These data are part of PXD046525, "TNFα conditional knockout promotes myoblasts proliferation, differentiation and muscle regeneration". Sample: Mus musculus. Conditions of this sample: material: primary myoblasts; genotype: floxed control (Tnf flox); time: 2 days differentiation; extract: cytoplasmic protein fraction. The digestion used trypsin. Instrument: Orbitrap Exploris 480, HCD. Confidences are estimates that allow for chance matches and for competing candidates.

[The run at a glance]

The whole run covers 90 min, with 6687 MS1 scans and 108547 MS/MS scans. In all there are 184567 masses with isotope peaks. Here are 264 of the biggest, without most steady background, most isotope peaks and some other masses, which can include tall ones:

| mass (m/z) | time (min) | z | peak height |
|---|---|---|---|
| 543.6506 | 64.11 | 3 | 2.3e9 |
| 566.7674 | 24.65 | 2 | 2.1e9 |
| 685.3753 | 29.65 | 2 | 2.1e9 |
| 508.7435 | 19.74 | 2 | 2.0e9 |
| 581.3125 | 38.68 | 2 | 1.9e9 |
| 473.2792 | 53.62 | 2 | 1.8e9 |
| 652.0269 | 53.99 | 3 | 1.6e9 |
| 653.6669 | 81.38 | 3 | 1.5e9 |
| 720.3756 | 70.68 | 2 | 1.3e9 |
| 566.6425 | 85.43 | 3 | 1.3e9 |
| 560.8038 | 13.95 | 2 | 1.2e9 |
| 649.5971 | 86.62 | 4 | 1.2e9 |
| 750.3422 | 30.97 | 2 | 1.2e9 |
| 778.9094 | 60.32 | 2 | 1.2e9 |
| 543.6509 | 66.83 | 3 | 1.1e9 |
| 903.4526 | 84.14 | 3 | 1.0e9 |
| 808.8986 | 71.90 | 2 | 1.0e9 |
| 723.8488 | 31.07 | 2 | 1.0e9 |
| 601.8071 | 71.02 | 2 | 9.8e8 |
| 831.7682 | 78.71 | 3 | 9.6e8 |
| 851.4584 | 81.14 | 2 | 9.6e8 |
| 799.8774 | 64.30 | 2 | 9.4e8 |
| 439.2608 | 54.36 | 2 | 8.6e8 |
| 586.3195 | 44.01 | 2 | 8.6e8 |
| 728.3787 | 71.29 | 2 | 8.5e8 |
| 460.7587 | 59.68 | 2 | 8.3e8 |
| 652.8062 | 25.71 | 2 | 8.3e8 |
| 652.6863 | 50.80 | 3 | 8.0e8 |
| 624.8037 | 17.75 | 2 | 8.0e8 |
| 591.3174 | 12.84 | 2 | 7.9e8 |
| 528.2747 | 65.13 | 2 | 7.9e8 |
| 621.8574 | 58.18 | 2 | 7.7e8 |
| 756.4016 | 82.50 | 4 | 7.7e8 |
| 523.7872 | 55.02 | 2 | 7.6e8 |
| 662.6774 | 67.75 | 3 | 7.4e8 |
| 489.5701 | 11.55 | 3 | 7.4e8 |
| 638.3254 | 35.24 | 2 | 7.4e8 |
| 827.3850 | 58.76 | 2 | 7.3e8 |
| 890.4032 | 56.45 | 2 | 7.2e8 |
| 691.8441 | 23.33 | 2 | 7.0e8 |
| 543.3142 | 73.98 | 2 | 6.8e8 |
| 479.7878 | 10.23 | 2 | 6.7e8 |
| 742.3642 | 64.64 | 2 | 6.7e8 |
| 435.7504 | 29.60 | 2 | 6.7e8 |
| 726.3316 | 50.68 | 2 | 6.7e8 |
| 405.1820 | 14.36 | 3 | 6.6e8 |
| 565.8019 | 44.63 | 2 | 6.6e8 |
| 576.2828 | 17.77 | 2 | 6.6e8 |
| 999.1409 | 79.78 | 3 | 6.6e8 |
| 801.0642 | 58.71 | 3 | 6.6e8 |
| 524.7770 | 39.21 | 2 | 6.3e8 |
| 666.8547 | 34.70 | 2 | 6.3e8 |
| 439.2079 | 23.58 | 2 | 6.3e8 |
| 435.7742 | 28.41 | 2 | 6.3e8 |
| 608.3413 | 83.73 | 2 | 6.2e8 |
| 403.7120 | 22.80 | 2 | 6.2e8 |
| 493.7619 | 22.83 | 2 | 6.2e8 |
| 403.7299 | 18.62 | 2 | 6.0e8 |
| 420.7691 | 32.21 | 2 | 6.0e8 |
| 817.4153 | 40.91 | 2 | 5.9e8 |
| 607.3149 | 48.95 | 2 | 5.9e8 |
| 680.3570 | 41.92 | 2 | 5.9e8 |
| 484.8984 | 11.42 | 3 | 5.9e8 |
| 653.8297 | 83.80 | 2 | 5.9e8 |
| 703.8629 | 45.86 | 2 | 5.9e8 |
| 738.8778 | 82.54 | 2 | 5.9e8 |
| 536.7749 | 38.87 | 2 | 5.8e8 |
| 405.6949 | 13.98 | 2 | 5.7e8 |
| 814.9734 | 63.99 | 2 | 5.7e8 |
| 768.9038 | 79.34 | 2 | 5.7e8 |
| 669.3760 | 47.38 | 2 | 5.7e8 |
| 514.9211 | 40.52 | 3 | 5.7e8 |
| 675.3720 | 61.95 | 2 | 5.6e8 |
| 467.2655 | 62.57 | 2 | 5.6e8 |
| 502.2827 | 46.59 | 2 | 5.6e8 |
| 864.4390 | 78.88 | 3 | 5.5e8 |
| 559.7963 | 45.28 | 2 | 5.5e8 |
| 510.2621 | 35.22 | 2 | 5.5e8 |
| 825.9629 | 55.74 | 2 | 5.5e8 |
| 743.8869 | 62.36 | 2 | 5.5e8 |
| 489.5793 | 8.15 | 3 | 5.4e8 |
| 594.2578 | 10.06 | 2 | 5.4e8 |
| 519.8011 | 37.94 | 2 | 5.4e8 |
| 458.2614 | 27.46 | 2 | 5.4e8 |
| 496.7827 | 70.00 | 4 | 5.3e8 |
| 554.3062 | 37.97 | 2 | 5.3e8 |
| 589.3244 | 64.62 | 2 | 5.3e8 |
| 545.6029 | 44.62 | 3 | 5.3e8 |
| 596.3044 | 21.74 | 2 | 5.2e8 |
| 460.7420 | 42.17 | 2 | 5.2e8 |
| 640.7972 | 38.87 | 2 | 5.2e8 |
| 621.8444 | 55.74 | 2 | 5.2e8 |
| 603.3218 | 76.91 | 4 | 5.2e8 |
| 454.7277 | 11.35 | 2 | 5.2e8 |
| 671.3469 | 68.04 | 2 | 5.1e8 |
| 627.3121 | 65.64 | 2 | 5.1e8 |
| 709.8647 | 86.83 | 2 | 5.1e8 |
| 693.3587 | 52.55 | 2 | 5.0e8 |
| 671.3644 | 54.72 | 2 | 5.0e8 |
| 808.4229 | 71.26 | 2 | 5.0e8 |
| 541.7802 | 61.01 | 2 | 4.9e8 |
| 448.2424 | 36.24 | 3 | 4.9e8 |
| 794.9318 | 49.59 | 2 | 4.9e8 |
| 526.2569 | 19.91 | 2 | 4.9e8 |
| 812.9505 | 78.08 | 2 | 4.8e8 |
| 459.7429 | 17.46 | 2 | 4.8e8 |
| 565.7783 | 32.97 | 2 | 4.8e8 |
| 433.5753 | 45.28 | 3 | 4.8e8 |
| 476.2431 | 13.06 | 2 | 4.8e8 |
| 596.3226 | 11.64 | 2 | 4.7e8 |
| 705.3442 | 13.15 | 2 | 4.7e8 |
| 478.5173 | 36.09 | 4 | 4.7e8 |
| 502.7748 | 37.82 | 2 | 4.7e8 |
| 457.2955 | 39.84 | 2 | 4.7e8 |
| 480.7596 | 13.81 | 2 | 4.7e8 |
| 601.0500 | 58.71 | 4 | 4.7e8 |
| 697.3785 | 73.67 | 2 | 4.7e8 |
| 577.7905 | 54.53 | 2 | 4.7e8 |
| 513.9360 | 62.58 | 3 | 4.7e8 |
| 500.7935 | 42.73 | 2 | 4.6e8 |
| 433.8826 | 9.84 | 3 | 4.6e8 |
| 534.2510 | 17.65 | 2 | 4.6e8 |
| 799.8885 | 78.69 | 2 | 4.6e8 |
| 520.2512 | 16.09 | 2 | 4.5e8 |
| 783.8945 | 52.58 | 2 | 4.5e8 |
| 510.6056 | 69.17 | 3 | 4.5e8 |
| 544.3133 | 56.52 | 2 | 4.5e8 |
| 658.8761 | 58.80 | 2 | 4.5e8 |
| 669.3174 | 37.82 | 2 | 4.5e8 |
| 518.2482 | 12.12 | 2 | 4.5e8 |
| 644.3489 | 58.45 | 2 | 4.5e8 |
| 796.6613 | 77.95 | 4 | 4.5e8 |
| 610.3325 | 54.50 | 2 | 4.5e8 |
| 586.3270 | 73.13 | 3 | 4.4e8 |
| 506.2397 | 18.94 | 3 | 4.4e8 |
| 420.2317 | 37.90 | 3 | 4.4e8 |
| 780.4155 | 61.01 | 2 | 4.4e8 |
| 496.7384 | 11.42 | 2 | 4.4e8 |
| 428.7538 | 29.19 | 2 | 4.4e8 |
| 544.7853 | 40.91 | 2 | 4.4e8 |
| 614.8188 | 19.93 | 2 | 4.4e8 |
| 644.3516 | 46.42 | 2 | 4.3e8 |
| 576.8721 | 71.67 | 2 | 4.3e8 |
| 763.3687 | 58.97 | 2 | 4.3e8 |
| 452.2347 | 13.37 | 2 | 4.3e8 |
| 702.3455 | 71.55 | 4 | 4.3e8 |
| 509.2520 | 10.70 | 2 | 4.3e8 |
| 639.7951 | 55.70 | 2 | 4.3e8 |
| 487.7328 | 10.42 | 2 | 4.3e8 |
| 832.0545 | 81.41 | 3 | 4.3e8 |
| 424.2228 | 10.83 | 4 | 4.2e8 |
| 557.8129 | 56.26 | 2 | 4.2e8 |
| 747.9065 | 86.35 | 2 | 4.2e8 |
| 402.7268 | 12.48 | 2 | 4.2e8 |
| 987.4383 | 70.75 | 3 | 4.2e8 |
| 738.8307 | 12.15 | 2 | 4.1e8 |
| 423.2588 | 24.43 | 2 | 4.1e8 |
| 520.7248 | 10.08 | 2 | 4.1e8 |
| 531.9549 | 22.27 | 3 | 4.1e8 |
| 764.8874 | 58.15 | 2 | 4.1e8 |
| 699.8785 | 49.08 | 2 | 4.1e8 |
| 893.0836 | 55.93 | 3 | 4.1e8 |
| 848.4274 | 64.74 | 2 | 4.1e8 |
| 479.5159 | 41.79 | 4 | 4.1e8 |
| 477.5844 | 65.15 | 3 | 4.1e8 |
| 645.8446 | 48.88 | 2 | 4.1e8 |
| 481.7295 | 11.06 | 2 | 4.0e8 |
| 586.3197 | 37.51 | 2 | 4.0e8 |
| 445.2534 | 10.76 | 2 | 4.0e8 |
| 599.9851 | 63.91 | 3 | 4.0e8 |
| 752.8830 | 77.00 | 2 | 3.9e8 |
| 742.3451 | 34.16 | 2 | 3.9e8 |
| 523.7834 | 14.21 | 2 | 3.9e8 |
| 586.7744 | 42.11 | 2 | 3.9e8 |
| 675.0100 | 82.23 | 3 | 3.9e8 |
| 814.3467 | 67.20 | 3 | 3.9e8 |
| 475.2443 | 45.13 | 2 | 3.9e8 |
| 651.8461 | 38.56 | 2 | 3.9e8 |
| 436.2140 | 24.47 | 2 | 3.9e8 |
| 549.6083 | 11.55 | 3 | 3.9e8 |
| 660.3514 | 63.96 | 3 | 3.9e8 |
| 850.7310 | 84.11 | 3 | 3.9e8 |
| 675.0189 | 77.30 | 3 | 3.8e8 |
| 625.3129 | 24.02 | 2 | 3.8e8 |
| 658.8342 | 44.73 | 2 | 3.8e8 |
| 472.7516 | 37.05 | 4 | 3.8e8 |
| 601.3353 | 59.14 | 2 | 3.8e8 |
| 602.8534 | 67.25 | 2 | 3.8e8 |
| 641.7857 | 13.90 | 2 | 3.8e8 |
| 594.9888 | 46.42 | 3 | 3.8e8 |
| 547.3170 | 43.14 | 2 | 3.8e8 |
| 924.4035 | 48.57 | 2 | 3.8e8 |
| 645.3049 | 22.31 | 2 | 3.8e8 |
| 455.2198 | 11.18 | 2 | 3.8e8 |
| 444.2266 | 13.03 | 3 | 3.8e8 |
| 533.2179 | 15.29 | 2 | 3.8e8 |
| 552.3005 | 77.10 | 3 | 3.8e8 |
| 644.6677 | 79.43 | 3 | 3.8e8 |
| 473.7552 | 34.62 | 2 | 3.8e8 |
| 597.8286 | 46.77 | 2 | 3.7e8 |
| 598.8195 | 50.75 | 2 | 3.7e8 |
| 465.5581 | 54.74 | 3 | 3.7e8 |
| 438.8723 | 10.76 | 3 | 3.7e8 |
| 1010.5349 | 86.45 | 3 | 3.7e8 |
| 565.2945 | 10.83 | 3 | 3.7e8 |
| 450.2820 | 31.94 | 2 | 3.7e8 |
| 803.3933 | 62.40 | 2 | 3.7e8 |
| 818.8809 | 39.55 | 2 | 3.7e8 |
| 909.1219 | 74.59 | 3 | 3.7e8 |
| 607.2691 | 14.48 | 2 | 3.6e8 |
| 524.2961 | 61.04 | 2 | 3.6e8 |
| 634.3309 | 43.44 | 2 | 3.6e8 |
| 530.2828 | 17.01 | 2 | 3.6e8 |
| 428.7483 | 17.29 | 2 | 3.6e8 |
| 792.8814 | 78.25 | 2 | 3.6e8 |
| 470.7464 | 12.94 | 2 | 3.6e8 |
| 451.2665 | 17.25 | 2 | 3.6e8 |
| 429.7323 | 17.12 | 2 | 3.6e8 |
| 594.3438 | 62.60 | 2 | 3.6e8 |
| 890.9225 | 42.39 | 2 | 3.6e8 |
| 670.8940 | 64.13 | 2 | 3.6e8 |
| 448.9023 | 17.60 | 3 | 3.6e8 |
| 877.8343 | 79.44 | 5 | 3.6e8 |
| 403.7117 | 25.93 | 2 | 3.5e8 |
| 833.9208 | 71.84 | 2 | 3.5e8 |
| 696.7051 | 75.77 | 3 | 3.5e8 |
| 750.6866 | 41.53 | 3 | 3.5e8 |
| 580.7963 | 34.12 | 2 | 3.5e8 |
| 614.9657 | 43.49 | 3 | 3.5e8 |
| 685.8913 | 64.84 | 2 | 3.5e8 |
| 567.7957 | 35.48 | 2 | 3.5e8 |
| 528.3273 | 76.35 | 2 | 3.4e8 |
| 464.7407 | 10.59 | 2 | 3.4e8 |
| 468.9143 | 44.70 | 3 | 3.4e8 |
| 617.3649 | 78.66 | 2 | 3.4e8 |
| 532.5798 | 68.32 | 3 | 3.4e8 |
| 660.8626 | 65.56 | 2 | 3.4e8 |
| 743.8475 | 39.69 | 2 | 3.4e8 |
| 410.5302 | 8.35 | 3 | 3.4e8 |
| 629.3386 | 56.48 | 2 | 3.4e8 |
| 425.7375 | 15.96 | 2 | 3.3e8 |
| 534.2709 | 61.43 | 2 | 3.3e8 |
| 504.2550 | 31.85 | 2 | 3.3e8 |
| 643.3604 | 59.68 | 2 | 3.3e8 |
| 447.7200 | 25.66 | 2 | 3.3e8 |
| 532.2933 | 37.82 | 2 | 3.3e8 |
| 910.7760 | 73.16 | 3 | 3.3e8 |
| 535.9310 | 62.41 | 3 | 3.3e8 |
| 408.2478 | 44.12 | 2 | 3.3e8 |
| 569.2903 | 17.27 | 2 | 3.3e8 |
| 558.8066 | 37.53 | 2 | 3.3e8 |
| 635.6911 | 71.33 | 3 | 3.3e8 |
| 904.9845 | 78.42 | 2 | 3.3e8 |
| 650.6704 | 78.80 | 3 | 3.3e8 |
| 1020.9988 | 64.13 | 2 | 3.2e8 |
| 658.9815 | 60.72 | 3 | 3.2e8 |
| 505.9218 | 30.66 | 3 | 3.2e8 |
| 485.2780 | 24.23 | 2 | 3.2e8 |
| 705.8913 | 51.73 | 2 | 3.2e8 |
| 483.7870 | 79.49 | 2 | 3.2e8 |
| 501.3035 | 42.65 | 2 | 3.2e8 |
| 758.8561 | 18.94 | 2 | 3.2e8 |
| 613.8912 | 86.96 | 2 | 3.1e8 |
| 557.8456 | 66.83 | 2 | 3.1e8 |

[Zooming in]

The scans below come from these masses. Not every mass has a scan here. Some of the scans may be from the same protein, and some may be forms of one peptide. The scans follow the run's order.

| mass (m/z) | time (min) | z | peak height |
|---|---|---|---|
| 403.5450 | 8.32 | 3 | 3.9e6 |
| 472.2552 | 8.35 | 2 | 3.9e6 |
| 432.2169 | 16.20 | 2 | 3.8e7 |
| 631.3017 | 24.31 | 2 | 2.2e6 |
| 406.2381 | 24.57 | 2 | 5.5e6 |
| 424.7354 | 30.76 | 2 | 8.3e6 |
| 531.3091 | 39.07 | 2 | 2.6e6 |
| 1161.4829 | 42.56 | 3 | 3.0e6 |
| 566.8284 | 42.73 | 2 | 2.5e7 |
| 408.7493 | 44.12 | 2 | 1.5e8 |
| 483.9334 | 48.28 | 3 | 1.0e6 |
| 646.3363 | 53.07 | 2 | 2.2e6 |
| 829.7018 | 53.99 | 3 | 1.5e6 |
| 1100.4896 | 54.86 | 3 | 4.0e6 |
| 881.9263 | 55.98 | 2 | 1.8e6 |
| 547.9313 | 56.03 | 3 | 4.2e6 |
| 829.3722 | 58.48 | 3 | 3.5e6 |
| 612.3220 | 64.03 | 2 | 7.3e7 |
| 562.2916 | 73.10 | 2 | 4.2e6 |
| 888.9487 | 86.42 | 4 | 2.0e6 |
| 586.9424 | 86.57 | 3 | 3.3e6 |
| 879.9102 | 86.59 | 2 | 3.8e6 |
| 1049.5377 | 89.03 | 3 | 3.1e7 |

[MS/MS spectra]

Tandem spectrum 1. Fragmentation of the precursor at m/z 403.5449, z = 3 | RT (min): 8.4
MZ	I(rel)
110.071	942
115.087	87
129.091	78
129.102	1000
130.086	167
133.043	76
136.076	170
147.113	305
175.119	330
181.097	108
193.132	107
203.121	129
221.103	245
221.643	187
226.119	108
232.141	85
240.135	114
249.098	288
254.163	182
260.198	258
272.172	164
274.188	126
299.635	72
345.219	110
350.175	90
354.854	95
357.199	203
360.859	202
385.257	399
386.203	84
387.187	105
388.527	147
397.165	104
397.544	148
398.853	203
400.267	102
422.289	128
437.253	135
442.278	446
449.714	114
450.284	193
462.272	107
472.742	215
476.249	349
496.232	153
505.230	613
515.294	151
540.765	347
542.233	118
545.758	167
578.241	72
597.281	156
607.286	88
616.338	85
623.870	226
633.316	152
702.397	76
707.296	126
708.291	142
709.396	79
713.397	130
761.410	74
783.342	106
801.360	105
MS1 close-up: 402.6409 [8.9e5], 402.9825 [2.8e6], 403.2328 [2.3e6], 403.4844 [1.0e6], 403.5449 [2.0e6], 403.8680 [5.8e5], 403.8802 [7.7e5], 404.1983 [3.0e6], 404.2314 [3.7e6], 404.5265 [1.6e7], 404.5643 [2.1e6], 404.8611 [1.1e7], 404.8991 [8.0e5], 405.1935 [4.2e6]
Peak annotations: 175.119 = y1, 272.172 = y2, 400.267 = y3, 515.294 = y4, 616.338 = y5, 713.397 = y6, 357.199 = y6(2+), 360.859 = y9(3+), 397.165 = b4, 496.232 = b5, 254.163 = y2-18, 397.544 = parent-18(3+), 110.071 = immonium H
Ranking:
#1 AGHMVPTDKPR (very likely, 95%)

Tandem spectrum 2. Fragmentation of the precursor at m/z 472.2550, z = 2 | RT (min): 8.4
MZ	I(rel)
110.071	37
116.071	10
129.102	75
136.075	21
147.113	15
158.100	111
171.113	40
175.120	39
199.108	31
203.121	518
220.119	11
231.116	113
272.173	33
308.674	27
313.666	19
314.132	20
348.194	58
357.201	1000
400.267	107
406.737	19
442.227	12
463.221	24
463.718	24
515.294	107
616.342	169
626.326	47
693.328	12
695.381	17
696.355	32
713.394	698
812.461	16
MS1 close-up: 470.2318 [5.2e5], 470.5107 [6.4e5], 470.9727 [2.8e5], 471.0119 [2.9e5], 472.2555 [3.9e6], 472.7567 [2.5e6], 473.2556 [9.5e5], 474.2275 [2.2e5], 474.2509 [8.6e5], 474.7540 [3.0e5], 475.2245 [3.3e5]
Relative to scan 1, the neutral mass is about 265.12 Da lighter. The peaks in common include that scan's y1, y2, y3, y4, y5, y6 and y6(2+). Moved by the same mass: that scan's b5 to 231.116 (b2 here).
Peak annotations: 175.120 = y1, 272.173 = y2, 400.267 = y3, 515.294 = y4, 616.342 = y5, 308.674 = y5(2+), 713.394 = y6, 357.201 = y6(2+), 812.461 = y7, 406.737 = y7(2+), 231.116 = b2, 695.381 = y6-18, 348.194 = y6-18(2+), 203.121 = a2, 171.113 = int PT-28, 199.108 = int PT, 442.227 = int PTDK
Ranking:
#1 MVPTDKPR (near certain, 99%)

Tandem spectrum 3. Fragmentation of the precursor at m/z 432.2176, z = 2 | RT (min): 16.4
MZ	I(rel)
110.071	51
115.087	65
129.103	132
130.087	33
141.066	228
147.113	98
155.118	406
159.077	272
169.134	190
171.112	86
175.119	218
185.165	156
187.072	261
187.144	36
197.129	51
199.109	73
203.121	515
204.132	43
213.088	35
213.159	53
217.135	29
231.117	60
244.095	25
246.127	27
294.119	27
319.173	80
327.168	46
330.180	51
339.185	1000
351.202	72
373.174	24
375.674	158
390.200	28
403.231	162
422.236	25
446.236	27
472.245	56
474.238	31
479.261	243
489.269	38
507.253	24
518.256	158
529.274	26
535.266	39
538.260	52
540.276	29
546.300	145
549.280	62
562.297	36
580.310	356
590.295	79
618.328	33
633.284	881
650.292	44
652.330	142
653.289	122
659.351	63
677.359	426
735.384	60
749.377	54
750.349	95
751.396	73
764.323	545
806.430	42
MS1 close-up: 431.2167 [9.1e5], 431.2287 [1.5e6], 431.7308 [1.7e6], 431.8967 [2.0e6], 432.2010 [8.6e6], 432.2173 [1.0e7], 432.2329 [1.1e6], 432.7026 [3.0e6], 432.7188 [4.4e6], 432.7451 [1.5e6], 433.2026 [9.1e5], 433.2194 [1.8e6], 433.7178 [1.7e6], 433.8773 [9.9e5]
Peak annotations: 147.113 = y1, 204.132 = y2, 351.202 = y3, 422.236 = y4, 479.261 = y5, 580.310 = y6, 677.359 = y7, 339.185 = y7(2+), 187.072 = b2, 129.103 = y1-18, 130.087 = y1-17, 562.297 = y6-18, 659.351 = y7-18, 330.180 = y7-18(2+), 159.077 = a2, 327.168 = int PTGA
Ranking:
#1 ADPTGAFGK (near certain, 99%)

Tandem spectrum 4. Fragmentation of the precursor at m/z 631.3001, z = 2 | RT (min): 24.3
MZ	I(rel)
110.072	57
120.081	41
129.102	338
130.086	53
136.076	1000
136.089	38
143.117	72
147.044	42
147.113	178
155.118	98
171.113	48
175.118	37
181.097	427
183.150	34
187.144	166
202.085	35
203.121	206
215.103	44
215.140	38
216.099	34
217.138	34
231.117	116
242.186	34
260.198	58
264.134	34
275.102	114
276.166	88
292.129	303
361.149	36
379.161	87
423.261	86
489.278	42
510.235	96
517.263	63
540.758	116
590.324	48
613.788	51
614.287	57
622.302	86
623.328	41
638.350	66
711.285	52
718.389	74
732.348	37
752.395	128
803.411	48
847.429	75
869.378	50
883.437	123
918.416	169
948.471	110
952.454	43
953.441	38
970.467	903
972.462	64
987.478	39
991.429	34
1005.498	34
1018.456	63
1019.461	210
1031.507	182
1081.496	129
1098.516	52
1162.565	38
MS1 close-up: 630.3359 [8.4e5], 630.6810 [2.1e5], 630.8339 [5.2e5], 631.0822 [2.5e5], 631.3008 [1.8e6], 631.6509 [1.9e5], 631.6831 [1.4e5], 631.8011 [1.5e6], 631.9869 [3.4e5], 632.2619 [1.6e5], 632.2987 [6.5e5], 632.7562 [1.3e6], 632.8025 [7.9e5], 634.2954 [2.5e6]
Peak annotations: 147.113 = y1, 260.198 = y2, 423.261 = y3, 638.350 = y5, 752.395 = y6, 883.437 = y7, 970.467 = y8, 1098.516 = y9, 292.129 = b2, 379.161 = b3, 711.285 = b6, 129.102 = y1-18, 130.086 = y1-17, 242.186 = y2-18, 952.454 = y8-18, 953.441 = y8-17, 1081.496 = y9-17, 540.758 = y9-18(2+), 275.102 = b2-17, 361.149 = b3-18, 264.134 = a2, 216.099 = int QS, 136.076 = immonium Y
Ranking:
#1 YQSMNSQYLK (near certain, 99%)

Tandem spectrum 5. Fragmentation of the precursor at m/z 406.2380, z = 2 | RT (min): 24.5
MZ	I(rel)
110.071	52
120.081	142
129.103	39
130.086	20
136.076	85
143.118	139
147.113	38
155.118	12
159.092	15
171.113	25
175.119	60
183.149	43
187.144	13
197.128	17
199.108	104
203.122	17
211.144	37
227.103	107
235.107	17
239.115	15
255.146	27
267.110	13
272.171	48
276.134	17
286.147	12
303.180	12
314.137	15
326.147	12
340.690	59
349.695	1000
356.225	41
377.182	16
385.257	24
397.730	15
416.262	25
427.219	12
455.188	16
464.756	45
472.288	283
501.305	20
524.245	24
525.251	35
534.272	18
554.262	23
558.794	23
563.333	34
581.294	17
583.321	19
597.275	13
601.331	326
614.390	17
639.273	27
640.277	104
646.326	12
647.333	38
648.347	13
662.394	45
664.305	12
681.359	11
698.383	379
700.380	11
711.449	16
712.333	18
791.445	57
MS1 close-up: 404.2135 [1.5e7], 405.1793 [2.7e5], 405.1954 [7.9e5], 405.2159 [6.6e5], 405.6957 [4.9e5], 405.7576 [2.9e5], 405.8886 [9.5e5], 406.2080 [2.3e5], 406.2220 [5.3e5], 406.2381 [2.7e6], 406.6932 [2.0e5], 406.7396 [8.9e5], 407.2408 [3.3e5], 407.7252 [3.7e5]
Peak annotations: 175.119 = y1, 272.171 = y2, 385.257 = y3, 472.288 = y4, 601.331 = y5, 698.383 = y6, 349.695 = y6(2+), 211.144 = b2, 427.219 = b4, 255.146 = y2-17, 583.321 = y5-18, 681.359 = y6-17, 340.690 = y6-18(2+), 183.149 = a2, 199.108 = int PE-28, 227.103 = int PE, 314.137 = int PES
Ranking:
#1 IPESLPR (near certain, 99%)

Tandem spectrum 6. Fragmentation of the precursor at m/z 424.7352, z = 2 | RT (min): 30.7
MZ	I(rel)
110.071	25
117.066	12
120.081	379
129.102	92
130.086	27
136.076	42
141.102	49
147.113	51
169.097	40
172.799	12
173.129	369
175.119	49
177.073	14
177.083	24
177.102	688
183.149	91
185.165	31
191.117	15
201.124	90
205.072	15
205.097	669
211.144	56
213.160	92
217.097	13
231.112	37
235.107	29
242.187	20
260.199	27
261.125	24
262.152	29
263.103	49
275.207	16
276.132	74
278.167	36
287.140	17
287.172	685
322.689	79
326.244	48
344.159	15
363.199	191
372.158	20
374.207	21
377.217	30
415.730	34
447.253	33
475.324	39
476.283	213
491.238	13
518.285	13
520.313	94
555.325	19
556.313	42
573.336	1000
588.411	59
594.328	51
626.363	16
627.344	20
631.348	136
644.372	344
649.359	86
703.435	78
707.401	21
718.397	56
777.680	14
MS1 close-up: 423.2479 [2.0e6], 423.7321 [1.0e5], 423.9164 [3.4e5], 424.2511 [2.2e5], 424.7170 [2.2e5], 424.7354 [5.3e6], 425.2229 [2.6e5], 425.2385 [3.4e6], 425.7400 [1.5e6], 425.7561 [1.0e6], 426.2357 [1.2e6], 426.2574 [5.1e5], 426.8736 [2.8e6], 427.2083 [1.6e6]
Peak annotations: no ion series assigned
Ranking: none found

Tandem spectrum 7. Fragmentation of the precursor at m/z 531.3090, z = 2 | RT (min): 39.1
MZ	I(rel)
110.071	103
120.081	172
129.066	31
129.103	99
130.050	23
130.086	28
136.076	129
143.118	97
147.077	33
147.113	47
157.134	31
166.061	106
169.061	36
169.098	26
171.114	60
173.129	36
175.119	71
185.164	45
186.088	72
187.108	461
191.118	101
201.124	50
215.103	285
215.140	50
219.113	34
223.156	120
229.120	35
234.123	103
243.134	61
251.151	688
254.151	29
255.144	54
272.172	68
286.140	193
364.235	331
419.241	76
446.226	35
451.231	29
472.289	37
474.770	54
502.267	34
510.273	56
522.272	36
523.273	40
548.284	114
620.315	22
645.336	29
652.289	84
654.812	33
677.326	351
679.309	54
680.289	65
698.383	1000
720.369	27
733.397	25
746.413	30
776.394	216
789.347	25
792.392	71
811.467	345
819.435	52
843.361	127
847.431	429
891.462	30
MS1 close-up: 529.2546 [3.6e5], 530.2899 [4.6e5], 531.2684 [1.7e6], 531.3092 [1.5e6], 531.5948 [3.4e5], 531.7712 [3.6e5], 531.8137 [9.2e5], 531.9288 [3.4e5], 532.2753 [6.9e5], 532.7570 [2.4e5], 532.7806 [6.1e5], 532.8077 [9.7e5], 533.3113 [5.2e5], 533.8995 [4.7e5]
Compared with scan 5, the neutral mass is about 250.14 Da heavier. The peaks in common include scan 5's y1, y2, y4 and y6. Shifted by that mass, divided by the ion's charge: that scan's y6(2+) to 474.770 (y8(2+) here).
Peak annotations: 175.119 = y1, 272.172 = y2, 472.289 = y4, 698.383 = y6, 811.467 = y7, 474.770 = y8(2+), 251.151 = b2, 364.235 = b3, 255.144 = y2-17, 223.156 = a2, 110.071 = immonium H
Ranking:
#1 LHIPESLPR (near certain, 99%)

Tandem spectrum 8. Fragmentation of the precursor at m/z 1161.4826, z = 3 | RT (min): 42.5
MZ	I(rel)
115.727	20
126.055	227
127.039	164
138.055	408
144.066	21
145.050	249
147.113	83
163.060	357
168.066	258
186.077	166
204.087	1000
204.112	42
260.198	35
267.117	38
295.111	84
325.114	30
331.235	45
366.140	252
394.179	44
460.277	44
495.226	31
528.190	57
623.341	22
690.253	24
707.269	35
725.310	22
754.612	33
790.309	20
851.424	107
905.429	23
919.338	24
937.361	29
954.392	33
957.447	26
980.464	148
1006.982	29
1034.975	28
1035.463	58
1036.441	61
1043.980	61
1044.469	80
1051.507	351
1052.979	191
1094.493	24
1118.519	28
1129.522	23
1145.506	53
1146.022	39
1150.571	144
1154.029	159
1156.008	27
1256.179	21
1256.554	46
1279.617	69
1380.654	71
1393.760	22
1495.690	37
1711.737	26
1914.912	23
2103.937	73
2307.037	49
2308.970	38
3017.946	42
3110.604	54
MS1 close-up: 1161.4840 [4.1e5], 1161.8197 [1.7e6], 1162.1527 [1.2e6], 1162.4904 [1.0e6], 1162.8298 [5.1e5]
Peak annotations: 147.113 = y1, 260.198 = y2, 331.235 = y3, 460.277 = y4, 623.341 = y5, 851.424 = y7, 980.464 = y8, 1051.507 = y9, 1150.571 = y10, 1279.617 = y11, 1380.654 = y12, 1495.690 = y13, 905.429 = y16(2+), 295.111 = b2, 394.179 = b3, 495.226 = b4, 954.392 = b8, 707.269 = b6-17, 937.361 = b8-17, 267.117 = a2, 138.055 = ox HexNAc fragment, 144.066 = ox HexNAc fragment, 168.066 = ox HexNAc-2H2O, 186.077 = ox HexNAc-H2O, 204.087 = ox HexNAc, 366.140 = ox HexHexNAc, 528.190 = ox Hex2HexNAc, 1154.029 = Y1(2+), 2103.937 = Y0, 2307.037 = Y1
Ranking:
#1 MYVTN[Glycan:HexNAc2Hex6]DTEVAENNYEALK (very likely, 90%)

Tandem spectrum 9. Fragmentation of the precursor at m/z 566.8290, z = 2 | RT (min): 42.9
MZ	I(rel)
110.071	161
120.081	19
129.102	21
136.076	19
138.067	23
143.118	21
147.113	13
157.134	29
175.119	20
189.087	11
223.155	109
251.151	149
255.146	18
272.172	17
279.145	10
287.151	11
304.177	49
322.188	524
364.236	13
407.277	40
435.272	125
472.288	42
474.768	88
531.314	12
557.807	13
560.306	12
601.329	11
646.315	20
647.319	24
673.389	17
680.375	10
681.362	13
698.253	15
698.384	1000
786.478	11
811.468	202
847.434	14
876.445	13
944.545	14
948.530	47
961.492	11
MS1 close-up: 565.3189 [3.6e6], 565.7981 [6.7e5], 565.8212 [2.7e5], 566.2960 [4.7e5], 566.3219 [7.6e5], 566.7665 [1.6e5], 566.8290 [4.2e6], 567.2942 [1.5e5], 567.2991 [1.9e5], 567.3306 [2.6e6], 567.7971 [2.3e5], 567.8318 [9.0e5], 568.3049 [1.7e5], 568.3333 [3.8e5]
Relative to scan 7, the neutral mass is about 71.04 Da heavier. Recurring here: that scan's y1, y2, y4, y6, y7 and y8(2+). Moved by the same mass: that scan's b2 to 322.188 (b3 here), b3 to 435.272 (b4 here).
Peak annotations: 175.119 = y1, 272.172 = y2, 472.288 = y4, 601.329 = y5, 698.384 = y6, 811.468 = y7, 948.530 = y8, 474.768 = y8(2+), 531.314 = y9(2+), 322.188 = b3, 435.272 = b4, 255.146 = y2-17, 680.375 = y6-18, 681.362 = y6-17, 304.177 = b3-18, 157.134 = a2, 407.277 = a4, 223.155 = int LH-28, 251.151 = int LH, 364.236 = int LHI, 110.071 = immonium H
Ranking:
#1 ALHIPESLPR (near certain, 99%)

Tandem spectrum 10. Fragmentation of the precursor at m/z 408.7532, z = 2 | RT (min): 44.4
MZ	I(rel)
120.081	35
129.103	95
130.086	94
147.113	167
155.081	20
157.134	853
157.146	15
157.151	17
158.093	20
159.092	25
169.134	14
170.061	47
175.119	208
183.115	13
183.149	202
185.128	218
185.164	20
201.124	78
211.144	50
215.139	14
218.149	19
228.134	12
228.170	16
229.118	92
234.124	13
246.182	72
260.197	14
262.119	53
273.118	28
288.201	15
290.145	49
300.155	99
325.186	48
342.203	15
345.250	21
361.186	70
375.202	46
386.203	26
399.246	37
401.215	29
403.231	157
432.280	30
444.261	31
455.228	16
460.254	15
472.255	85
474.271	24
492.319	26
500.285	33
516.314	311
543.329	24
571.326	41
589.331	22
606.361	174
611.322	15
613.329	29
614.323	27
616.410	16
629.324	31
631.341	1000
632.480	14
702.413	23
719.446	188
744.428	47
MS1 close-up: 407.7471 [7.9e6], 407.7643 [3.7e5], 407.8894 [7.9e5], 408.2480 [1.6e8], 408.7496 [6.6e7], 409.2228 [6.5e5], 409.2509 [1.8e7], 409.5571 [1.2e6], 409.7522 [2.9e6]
Peak annotations: 147.113 = y1, 246.182 = y2, 345.250 = y3, 492.319 = y4, 606.361 = y5, 719.446 = y6, 211.144 = b2, 325.186 = b3, 472.255 = b4, 571.326 = b5, 129.103 = y1-18, 130.086 = y1-17, 228.170 = y2-18, 589.331 = y5-17, 702.413 = y6-17, 455.228 = b4-17, 183.149 = a2, 444.261 = a4, 543.329 = a5, 361.186 = int NFV, 375.202 = int LNF, 460.254 = int NFVV, 474.271 = int LNFV, 120.081 = immonium F
Ranking:
#1 PLNFVVK (near certain, 99%)

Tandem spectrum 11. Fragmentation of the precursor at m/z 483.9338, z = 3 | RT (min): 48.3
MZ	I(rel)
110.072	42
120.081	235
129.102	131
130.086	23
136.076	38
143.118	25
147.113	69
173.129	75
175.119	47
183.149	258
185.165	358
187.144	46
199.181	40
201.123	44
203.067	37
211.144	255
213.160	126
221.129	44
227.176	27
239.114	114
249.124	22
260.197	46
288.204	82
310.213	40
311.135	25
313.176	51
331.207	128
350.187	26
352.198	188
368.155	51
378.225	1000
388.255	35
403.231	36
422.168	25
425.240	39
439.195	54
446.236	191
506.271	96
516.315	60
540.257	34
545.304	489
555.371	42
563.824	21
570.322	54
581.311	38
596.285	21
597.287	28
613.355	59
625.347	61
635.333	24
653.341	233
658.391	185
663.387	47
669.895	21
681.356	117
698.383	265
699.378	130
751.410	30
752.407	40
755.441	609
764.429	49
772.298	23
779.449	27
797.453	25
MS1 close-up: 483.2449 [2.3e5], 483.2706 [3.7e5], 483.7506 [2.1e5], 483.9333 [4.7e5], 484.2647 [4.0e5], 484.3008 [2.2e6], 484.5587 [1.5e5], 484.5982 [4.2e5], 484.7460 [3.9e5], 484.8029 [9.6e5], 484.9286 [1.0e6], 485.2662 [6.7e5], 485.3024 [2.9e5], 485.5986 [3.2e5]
Peak annotations: 147.113 = y1, 260.197 = y2, 388.255 = y4, 698.383 = y7, 797.453 = y8, 239.114 = b2, 352.198 = b3, 506.271 = b5, 653.341 = b6, 752.407 = b7, 129.102 = y1-18, 130.086 = y1-17, 570.322 = y6-17, 681.356 = y7-17, 635.333 = b6-18, 625.347 = a6, 311.135 = int E[Dehydrated]QA, 368.155 = int E[Dehydrated]QAG, 110.072 = immonium H, 120.081 = immonium F
Ranking:
#1 THLPGFVE[Dehydrated]QAGALK (very likely, 90%)

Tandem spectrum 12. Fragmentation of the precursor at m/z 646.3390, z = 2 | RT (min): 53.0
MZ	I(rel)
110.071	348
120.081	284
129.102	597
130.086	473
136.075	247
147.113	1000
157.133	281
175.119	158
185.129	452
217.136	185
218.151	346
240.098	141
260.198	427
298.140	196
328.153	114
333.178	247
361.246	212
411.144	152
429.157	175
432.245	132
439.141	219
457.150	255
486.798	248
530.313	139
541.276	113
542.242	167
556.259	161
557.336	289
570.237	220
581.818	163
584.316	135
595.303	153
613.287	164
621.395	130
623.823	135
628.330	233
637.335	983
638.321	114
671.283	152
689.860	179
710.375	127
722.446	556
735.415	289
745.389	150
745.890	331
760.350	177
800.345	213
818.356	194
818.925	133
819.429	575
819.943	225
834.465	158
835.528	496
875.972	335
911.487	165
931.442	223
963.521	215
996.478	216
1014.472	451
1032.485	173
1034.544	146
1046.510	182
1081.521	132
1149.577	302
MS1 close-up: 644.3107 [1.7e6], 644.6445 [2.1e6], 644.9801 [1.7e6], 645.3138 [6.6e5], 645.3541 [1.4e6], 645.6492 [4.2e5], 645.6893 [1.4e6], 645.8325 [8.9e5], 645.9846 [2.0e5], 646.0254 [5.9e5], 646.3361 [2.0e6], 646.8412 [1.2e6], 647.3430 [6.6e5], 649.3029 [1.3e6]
Peak annotations: 147.113 = y1, 260.198 = y2, 361.246 = y3, 621.395 = y5, 722.446 = y6, 835.528 = y7, 486.798 = y8(2+), 530.313 = y9(2+), 581.818 = y10(2+), 457.150 = b4, 570.237 = b5, 671.283 = b6, 818.356 = b7, 931.442 = b8, 1032.485 = b9, 129.102 = y1-18, 130.086 = y1-17, 439.141 = b4-18, 800.345 = b7-18, 1014.472 = b9-18, 429.157 = a4, 542.242 = a5, 637.335 = parent-18(2+), 110.071 = immonium H, 120.081 = immonium F
Ranking:
#1 ECSHITFLTIK (near certain, 99%)

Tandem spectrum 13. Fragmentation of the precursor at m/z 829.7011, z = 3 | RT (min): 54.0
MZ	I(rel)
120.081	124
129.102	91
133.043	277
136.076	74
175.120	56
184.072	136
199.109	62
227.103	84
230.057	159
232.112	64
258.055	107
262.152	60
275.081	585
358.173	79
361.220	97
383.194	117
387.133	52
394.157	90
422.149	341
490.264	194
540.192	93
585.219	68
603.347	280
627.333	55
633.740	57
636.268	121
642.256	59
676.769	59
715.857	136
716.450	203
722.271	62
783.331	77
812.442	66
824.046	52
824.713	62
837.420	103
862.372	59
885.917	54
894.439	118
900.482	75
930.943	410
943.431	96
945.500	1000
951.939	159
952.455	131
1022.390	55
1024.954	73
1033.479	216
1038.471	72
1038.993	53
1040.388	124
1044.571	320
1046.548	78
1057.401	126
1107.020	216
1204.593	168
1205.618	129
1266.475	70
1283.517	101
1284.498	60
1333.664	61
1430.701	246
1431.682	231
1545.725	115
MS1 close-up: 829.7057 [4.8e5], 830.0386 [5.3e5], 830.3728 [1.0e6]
Peak annotations: 175.120 = y1, 262.152 = y2, 361.220 = y3, 490.264 = y4, 603.347 = y5, 945.500 = y8, 1044.571 = y9, 1204.593 = y10, 1333.664 = y11, 1430.701 = y12, 715.857 = y12(2+), 1545.725 = y13, 837.420 = y14(2+), 894.439 = y15(2+), 951.939 = y16(2+), 1033.479 = y17(2+), 1107.020 = y18(2+), 275.081 = b2, 422.149 = b3, 585.219 = b4, 1057.401 = b8, 1283.517 = b10, 642.256 = b10(2+), 722.271 = b11(2+), 885.917 = y15-17(2+), 943.431 = y16-17(2+), 1024.954 = y17-17(2+), 258.055 = b2-17, 1040.388 = b8-17, 1266.475 = b10-17, 633.740 = b10-17(2+), 133.043 = a1, 394.157 = a3, 199.109 = int PE-28, 227.103 = int PE, 358.173 = int DNK, 387.133 = int PEC[Carbamidomethyl], 120.081 = immonium F, 136.076 = immonium Y
Ranking:
#1 C[Carbamidomethyl]NFYDNKDPEC[Carbamidomethyl]VN[Deamidated]NLLEVSR (toss-up, 50%)
#2 C[Carbamidomethyl]NFYDNKDPEC[Carbamidomethyl]VNN[Deamidated]LLEVSR (toss-up, 45%)
The fragments leave the site open.

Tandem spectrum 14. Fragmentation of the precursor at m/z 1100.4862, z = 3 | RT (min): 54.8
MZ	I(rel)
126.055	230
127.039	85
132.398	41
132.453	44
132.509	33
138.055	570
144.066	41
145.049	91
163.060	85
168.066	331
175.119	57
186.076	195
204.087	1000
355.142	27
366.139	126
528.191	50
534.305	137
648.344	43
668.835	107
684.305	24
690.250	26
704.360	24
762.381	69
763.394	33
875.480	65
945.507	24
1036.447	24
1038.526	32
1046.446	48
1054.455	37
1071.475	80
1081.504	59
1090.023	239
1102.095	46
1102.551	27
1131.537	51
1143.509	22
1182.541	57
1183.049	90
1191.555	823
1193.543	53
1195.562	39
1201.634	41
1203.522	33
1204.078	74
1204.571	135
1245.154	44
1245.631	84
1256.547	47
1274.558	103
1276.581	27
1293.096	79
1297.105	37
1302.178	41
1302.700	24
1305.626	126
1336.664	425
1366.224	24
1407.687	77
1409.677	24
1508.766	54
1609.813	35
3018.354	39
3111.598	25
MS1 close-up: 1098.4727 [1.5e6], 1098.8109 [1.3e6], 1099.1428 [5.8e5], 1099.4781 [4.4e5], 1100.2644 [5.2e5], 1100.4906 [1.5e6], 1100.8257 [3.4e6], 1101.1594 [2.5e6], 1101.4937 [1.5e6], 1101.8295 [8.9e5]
Peak annotations: 175.119 = y1, 534.305 = y4, 648.344 = y5, 762.381 = y6, 875.480 = y7, 1038.526 = y8, 1336.664 = y11, 668.835 = y11(2+), 1407.687 = y12, 704.360 = y12(2+), 1508.766 = y13, 1609.813 = y14, 1090.023 = y19(2+), 684.305 = b6, 1071.475 = b10, 1081.504 = y19-17(2+), 1054.455 = b10-17, 138.055 = ox HexNAc fragment, 144.066 = ox HexNAc fragment, 168.066 = ox HexNAc-2H2O, 186.076 = ox HexNAc-H2O, 204.087 = ox HexNAc, 366.139 = ox HexHexNAc, 528.191 = ox Hex2HexNAc, 1204.078 = Y0(2+), 1305.626 = Y1(2+), 355.142 = int PPC[Carbamidomethyl], 1204.571 = Y0(2+) M+1
Ranking:
#1 LDPPC[Carbamidomethyl]TN[Glycan:HexNAc2Hex3]TTAPSNYLNNPYVR (very likely, 90%)

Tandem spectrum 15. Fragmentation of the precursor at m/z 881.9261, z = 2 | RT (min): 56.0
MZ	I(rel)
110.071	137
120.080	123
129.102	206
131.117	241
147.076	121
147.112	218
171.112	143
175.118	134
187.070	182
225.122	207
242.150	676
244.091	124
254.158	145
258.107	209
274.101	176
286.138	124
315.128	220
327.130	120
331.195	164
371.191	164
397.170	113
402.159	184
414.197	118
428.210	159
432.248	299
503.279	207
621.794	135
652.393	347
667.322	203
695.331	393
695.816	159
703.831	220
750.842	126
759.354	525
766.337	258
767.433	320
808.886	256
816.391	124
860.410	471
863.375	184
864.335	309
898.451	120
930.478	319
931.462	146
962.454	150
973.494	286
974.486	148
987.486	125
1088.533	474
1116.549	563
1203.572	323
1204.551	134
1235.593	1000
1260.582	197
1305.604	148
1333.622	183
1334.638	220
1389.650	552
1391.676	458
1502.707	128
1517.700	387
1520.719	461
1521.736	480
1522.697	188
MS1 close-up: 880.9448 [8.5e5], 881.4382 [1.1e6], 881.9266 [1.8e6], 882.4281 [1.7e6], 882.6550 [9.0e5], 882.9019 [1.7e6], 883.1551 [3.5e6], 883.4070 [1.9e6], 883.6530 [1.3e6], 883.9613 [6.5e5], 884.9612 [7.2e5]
Peak annotations: 147.076 = y2, 254.158 = b2, 652.393 = b5, 767.433 = b6, 930.478 = b7, 987.486 = b8, 1116.549 = b9, 1203.572 = b10, 1260.582 = b11, 1389.650 = b12, 695.331 = b12(2+), 1517.700 = b13, 759.354 = b13(2+), 808.886 = b14(2+), 1305.604 = y13-18, 621.794 = b11-18(2+), 750.842 = b13-17(2+), 274.101 = int GES, 315.128 = int GEQ, 402.159 = int SGEQ, 414.197 = int GEQV, 428.210 = int EQVA
Ranking:
#1 RPWLVDYGESGEQVAG (near certain, 99%)

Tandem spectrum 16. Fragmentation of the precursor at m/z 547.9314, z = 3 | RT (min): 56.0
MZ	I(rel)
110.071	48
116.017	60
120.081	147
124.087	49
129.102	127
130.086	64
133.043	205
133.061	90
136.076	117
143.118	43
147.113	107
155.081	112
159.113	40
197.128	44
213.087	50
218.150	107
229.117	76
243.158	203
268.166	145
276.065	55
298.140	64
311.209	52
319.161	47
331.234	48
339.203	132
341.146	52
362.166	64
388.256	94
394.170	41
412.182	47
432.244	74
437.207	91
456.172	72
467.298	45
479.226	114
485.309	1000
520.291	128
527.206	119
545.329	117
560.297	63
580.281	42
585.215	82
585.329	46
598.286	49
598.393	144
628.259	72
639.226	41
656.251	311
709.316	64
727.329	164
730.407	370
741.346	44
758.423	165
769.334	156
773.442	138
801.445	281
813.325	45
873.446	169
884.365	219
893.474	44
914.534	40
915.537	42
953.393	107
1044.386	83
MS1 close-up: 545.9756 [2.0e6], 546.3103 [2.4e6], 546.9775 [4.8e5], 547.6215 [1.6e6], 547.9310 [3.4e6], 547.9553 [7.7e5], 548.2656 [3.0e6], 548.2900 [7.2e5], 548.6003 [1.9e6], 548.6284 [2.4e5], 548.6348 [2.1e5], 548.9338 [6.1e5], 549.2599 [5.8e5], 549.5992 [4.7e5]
Peak annotations: 147.113 = y1, 218.150 = y2, 331.234 = y3, 388.256 = y4, 485.309 = y5, 243.158 = y5(2+), 598.393 = y6, 758.423 = y7, 873.446 = y8, 412.182 = b4, 527.206 = b5, 656.251 = b6, 769.334 = b7, 884.365 = b8, 1044.386 = b9, 129.102 = y1-18, 130.086 = y1-17, 394.170 = b4-18, 639.226 = b6-17, 628.259 = a6, 741.346 = a7, 155.081 = int PG, 213.087 = int PD, 229.117 = int ID, 268.166 = int LPG, 276.065 = int DC[Carbamidomethyl], 339.203 = int PGLA, 341.146 = int PDQ, 456.172 = int PDQD, 585.215 = int PDQDE, 133.043 = immonium C(cam)
Ranking:
#1 APDQDEIDC[Carbamidomethyl]LPGLAK (near certain, 99%)

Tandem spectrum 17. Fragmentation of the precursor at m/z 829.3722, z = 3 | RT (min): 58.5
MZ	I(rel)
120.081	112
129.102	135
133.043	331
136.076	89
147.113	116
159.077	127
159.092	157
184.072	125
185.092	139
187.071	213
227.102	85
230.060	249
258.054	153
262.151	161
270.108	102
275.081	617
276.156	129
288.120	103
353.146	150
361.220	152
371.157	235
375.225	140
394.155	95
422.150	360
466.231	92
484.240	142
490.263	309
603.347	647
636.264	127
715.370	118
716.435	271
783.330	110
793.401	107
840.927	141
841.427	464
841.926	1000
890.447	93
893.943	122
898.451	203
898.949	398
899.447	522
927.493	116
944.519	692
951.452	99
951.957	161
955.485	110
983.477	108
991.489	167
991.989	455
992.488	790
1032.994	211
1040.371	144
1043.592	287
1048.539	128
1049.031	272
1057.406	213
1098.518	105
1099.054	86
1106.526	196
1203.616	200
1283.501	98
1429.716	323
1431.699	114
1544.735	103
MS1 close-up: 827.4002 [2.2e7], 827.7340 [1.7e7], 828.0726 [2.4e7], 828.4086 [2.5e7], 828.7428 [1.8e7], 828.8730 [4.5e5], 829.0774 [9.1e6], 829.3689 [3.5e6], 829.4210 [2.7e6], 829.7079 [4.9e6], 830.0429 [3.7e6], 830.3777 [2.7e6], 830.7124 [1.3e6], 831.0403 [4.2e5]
Peak annotations: 262.151 = y2, 361.220 = y3, 490.263 = y4, 603.347 = y5, 716.435 = y6, 944.519 = y8, 1043.592 = y9, 1203.616 = y10, 1429.716 = y12, 1544.735 = y13, 893.943 = y15(2+), 951.452 = y16(2+), 1032.994 = y17(2+), 1106.526 = y18(2+), 275.081 = b2, 422.150 = b3, 1057.406 = b8, 1283.501 = b10, 927.493 = y8-17, 258.054 = b2-17, 1040.371 = b8-17, 133.043 = a1, 394.155 = a3, 227.102 = int PE, 120.081 = immonium F, 136.076 = immonium Y, 951.957 = y16(2+) M+1
Ranking:
#1 C[Carbamidomethyl]NFYDNKDPEC[Carbamidomethyl]VNNLLEVSR (near certain, 99%)

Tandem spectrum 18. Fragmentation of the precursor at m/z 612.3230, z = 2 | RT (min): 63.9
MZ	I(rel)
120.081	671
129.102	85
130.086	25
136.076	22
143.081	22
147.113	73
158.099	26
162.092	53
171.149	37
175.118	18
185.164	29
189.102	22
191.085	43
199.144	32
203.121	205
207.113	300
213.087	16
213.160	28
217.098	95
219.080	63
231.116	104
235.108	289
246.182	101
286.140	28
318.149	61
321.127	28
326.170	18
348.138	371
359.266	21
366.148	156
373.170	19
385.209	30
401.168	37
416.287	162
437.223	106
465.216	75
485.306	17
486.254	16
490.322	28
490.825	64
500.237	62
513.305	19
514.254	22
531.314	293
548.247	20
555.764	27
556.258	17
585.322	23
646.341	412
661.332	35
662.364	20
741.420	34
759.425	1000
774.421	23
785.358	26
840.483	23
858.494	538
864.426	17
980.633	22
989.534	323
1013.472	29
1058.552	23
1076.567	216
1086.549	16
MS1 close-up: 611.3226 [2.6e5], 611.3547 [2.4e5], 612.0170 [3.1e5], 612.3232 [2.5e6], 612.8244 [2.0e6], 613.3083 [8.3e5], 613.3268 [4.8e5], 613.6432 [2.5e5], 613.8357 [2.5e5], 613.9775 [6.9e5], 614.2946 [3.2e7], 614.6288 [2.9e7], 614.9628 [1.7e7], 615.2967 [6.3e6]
Peak annotations: 147.113 = y1, 246.182 = y2, 359.266 = y3, 416.287 = y4, 531.314 = y5, 646.341 = y6, 759.425 = y7, 858.494 = y8, 989.534 = y9, 1076.567 = y10, 235.108 = b2, 366.148 = b3, 465.216 = b4, 129.102 = y1-18, 130.086 = y1-17, 741.420 = y7-18, 840.483 = y8-18, 1058.552 = y10-18, 217.098 = b2-18, 348.138 = b3-18, 207.113 = a2, 437.223 = a4, 185.164 = int VI-28, 191.085 = int SM-28, 203.121 = int MV-28, 213.160 = int VI, 219.080 = int SM, 231.116 = int MV, 286.140 = int N[Deamidated]GI, 318.149 = int SMV, 385.209 = int N[Deamidated]GIV, 401.168 = int IDN[Deamidated]G, 120.081 = immonium F
Ranking:
#1 FSMVIDN[Deamidated]GIVK (near certain, 99%)

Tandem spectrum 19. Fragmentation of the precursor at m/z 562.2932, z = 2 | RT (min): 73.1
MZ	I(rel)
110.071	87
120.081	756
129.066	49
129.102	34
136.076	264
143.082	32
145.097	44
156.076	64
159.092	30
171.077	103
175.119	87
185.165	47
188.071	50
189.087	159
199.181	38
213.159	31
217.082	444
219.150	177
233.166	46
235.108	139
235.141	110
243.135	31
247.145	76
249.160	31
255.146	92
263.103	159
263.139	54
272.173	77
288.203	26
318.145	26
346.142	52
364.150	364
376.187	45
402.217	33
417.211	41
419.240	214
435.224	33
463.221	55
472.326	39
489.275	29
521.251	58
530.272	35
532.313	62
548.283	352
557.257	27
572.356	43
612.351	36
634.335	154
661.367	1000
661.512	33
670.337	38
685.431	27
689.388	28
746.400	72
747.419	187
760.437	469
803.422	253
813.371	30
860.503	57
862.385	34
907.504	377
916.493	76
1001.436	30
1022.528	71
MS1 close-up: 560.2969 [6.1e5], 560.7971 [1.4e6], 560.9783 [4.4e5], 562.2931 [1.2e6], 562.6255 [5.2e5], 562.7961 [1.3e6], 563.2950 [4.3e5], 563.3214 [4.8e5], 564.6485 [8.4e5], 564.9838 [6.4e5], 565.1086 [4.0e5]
Peak annotations: 175.119 = y1, 272.173 = y2, 419.240 = y3, 548.283 = y4, 661.367 = y5, 760.437 = y6, 907.504 = y7, 1022.528 = y8, 217.082 = b2, 364.150 = b3, 463.221 = b4, 255.146 = y2-17, 402.217 = y3-17, 530.272 = y4-18, 346.142 = b3-18, 189.087 = a2, 435.224 = a4, 185.165 = int VL-28, 213.159 = int VL, 219.150 = int FV-28, 235.108 = int DF-28, 243.135 = int LE, 247.145 = int FV, 263.103 = int DF, 489.275 = int FVLE, 120.081 = immonium F
Ranking:
#1 TDFVLEFPR (near certain, 99%)

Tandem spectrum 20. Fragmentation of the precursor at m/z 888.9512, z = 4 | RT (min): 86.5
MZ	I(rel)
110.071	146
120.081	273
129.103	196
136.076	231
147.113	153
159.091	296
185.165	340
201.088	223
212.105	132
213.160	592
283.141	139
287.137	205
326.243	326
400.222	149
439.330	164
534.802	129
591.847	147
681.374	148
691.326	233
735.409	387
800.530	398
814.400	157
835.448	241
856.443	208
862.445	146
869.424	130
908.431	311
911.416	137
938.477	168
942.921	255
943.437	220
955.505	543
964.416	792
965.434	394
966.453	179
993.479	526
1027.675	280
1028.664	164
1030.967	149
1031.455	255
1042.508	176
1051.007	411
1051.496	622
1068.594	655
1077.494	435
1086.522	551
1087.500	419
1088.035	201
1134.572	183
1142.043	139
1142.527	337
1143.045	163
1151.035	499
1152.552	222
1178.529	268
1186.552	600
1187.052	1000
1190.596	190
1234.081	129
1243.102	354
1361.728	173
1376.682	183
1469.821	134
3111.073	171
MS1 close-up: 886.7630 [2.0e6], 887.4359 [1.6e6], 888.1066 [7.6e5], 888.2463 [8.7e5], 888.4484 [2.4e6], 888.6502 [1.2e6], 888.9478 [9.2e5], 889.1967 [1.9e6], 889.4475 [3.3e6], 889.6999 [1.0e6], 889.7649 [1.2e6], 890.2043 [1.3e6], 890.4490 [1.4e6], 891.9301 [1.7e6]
Peak annotations: 691.326 = y5, 964.416 = y8, 1077.494 = y9, 1190.596 = y10, 1376.682 = y11, 814.400 = y13(2+), 908.431 = y15(2+), 993.479 = y17(2+), 1051.007 = y18(2+), 1086.522 = y19(2+), 1151.035 = y20(2+), 1186.552 = y21(2+), 1243.102 = y22(2+), 213.160 = b2, 326.243 = b3, 439.330 = b4, 955.505 = b9, 1068.594 = b10, 287.137 = y2-17, 1142.043 = y20-18(2+), 1142.527 = y20-17(2+), 1234.081 = y22-18(2+), 938.477 = b9-17, 185.165 = a2, 201.088 = int AE, 110.071 = immonium H, 159.091 = immonium W, 1187.052 = y21(2+) M+1
Ranking:
#1 VLLLSEDGQILAEADGLSTNHWLIGTDQC[Carbamidomethyl]VER (near certain, 99%)

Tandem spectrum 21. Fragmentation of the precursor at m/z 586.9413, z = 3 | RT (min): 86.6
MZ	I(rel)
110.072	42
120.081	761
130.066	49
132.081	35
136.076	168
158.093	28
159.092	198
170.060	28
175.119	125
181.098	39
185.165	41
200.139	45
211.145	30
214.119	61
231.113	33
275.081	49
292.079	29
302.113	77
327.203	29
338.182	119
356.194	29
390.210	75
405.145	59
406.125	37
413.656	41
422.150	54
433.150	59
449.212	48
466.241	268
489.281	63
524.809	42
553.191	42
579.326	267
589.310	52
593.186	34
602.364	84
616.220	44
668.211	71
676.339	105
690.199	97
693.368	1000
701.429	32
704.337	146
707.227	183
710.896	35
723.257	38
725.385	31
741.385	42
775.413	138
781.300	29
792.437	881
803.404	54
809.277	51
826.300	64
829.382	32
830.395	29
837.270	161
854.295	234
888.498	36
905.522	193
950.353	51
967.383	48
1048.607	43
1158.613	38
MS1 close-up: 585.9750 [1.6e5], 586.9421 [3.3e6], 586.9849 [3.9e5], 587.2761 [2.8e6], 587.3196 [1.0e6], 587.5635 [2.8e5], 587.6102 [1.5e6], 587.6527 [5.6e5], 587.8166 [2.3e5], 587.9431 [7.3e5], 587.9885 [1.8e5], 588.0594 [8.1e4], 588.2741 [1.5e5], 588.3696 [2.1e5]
Peak annotations: 175.119 = y1, 338.182 = y2, 466.241 = y3, 579.326 = y4, 693.368 = y5, 792.437 = y6, 905.522 = y7, 302.113 = b2, 433.150 = b3, 593.186 = b4, 707.227 = b5, 854.295 = b6, 967.383 = b7, 158.093 = y1-17, 449.212 = y3-17, 676.339 = y5-17, 775.413 = y6-17, 888.498 = y7-17, 690.199 = b5-17, 837.270 = b6-17, 950.353 = b7-17, 826.300 = a6, 214.119 = int VN, 275.081 = int C[Carbamidomethyl]N, 292.079 = int MC[Carbamidomethyl], 327.203 = int LVN, 356.194 = int NLQ, 406.125 = int MC[Carbamidomethyl]N, 422.150 = int C[Carbamidomethyl]NF, 553.191 = int MC[Carbamidomethyl]NF, 120.081 = immonium F, 136.076 = immonium Y, 159.092 = immonium W
Ranking:
#1 WDMC[Carbamidomethyl]NFLVNLQYR (near certain, 99%)

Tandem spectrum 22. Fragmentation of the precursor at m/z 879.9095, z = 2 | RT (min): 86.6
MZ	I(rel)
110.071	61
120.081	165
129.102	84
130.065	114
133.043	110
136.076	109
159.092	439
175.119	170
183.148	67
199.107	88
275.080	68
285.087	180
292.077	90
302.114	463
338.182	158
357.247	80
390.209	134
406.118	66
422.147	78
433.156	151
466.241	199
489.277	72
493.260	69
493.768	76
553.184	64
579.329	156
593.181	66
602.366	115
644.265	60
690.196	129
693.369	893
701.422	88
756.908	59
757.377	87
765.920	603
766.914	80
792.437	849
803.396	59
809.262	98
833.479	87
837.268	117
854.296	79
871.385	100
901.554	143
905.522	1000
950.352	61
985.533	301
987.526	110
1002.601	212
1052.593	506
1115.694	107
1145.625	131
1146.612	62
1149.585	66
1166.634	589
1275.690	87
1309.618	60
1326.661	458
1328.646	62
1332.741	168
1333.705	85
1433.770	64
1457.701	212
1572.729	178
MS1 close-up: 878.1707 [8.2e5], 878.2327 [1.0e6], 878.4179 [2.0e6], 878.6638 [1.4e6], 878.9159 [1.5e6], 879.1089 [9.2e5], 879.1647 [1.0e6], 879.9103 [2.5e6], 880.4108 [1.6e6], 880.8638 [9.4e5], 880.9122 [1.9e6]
Same neutral mass as scan 21, in a different charge state and at about the same time. Shared peaks include that scan's b6, y1, y2, y3, y4, y5, y6 and y7.
Peak annotations: 175.119 = y1, 338.182 = y2, 466.241 = y3, 579.329 = y4, 693.369 = y5, 792.437 = y6, 905.522 = y7, 1052.593 = y8, 1166.634 = y9, 1326.661 = y10, 1457.701 = y11, 1572.729 = y12, 302.114 = b2, 433.156 = b3, 593.181 = b4, 854.296 = b6, 690.196 = b5-17, 837.268 = b6-17, 950.352 = b7-17, 275.080 = int C[Carbamidomethyl]N, 292.077 = int MC[Carbamidomethyl], 422.147 = int C[Carbamidomethyl]NF, 120.081 = immonium F, 133.043 = immonium C(cam), 136.076 = immonium Y, 159.092 = immonium W
Ranking:
#1 WDMC[Carbamidomethyl]NFLVNLQYR (near certain, 99%)

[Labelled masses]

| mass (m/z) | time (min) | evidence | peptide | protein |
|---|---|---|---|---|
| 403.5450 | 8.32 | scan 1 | AGHMVPTDKPR | Ctsa |
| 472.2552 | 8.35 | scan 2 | MVPTDKPR | Ctsa |
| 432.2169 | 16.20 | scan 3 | ADPTGAFGK | Prdx5 |
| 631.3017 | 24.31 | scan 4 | YQSMNSQYLK | Ctsa |
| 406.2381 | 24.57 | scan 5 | IPESLPR | Ctsa |
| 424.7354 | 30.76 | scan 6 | unknown | - |
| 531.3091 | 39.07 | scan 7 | LHIPESLPR | Ctsa |
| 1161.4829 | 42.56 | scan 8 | MYVTN[Glycan:HexNAc2Hex6]DTEVAENNYEALK | Ctsa |
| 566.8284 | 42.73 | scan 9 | ALHIPESLPR | Ctsa |
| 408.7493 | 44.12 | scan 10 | PLNFVVK | Ugt1a7 |
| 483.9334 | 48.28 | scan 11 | THLPGFVE[Dehydrated]QAGALK | Prdx5 |
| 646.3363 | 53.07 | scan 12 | ECSHITFLTIK | Ctsa |
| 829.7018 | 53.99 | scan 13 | C[Carbamidomethyl]NFYDNKDPEC[Carbamidomethyl]VN[Deamidated]NLLEVSR (site uncertain) | Ctsa |
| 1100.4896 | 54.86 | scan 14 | LDPPC[Carbamidomethyl]TN[Glycan:HexNAc2Hex3]TTAPSNYLNNPYVR | Ctsa |
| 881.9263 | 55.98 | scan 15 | RPWLVDYGESGEQVAG | Ctsa |
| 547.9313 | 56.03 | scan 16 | APDQDEIDC[Carbamidomethyl]LPGLAK | Ctsa |
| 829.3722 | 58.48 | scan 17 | C[Carbamidomethyl]NFYDNKDPEC[Carbamidomethyl]VNNLLEVSR | Ctsa |
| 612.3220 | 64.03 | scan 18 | FSMVIDN[Deamidated]GIVK | Prdx5 |
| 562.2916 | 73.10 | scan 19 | TDFVLEFPR | Ugt1a7 (or a close relative) |
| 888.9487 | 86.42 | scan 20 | VLLLSEDGQILAEADGLSTNHWLIGTDQC[Carbamidomethyl]VER | Nagk |
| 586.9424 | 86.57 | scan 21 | WDMC[Carbamidomethyl]NFLVNLQYR | Ctsa |
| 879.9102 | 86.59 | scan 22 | WDMC[Carbamidomethyl]NFLVNLQYR | Ctsa |
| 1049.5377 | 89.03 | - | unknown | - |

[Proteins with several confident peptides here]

- Scans 1, 2, 4, 5, 7, 8, 9, 12, 13, 14, 15, 16, 17, 21 and 22: 13 peptides of Lysosomal protective protein (Ctsa, P16675). These scans cover residues 24-38, 136-153, 241-260, 321-341, 343-365, 368-377, 418-433, 437-447 and 449-459 of its 474 residues.
- Scans 3, 11 and 18: 3 peptides of Peroxiredoxin-5, mitochondrial (Prdx5, P99029). These scans cover residues 99-112, 147-155 and 177-187 of its 210 residues.
- Scans 10 and 19: 2 peptides of UDP-glucuronosyltransferase 1A7 (Ugt1a7, Q6ZQM8). These scans cover residues 69-75 and 256-264 of its 531 residues. 1 of the peptides could also come from a close relative.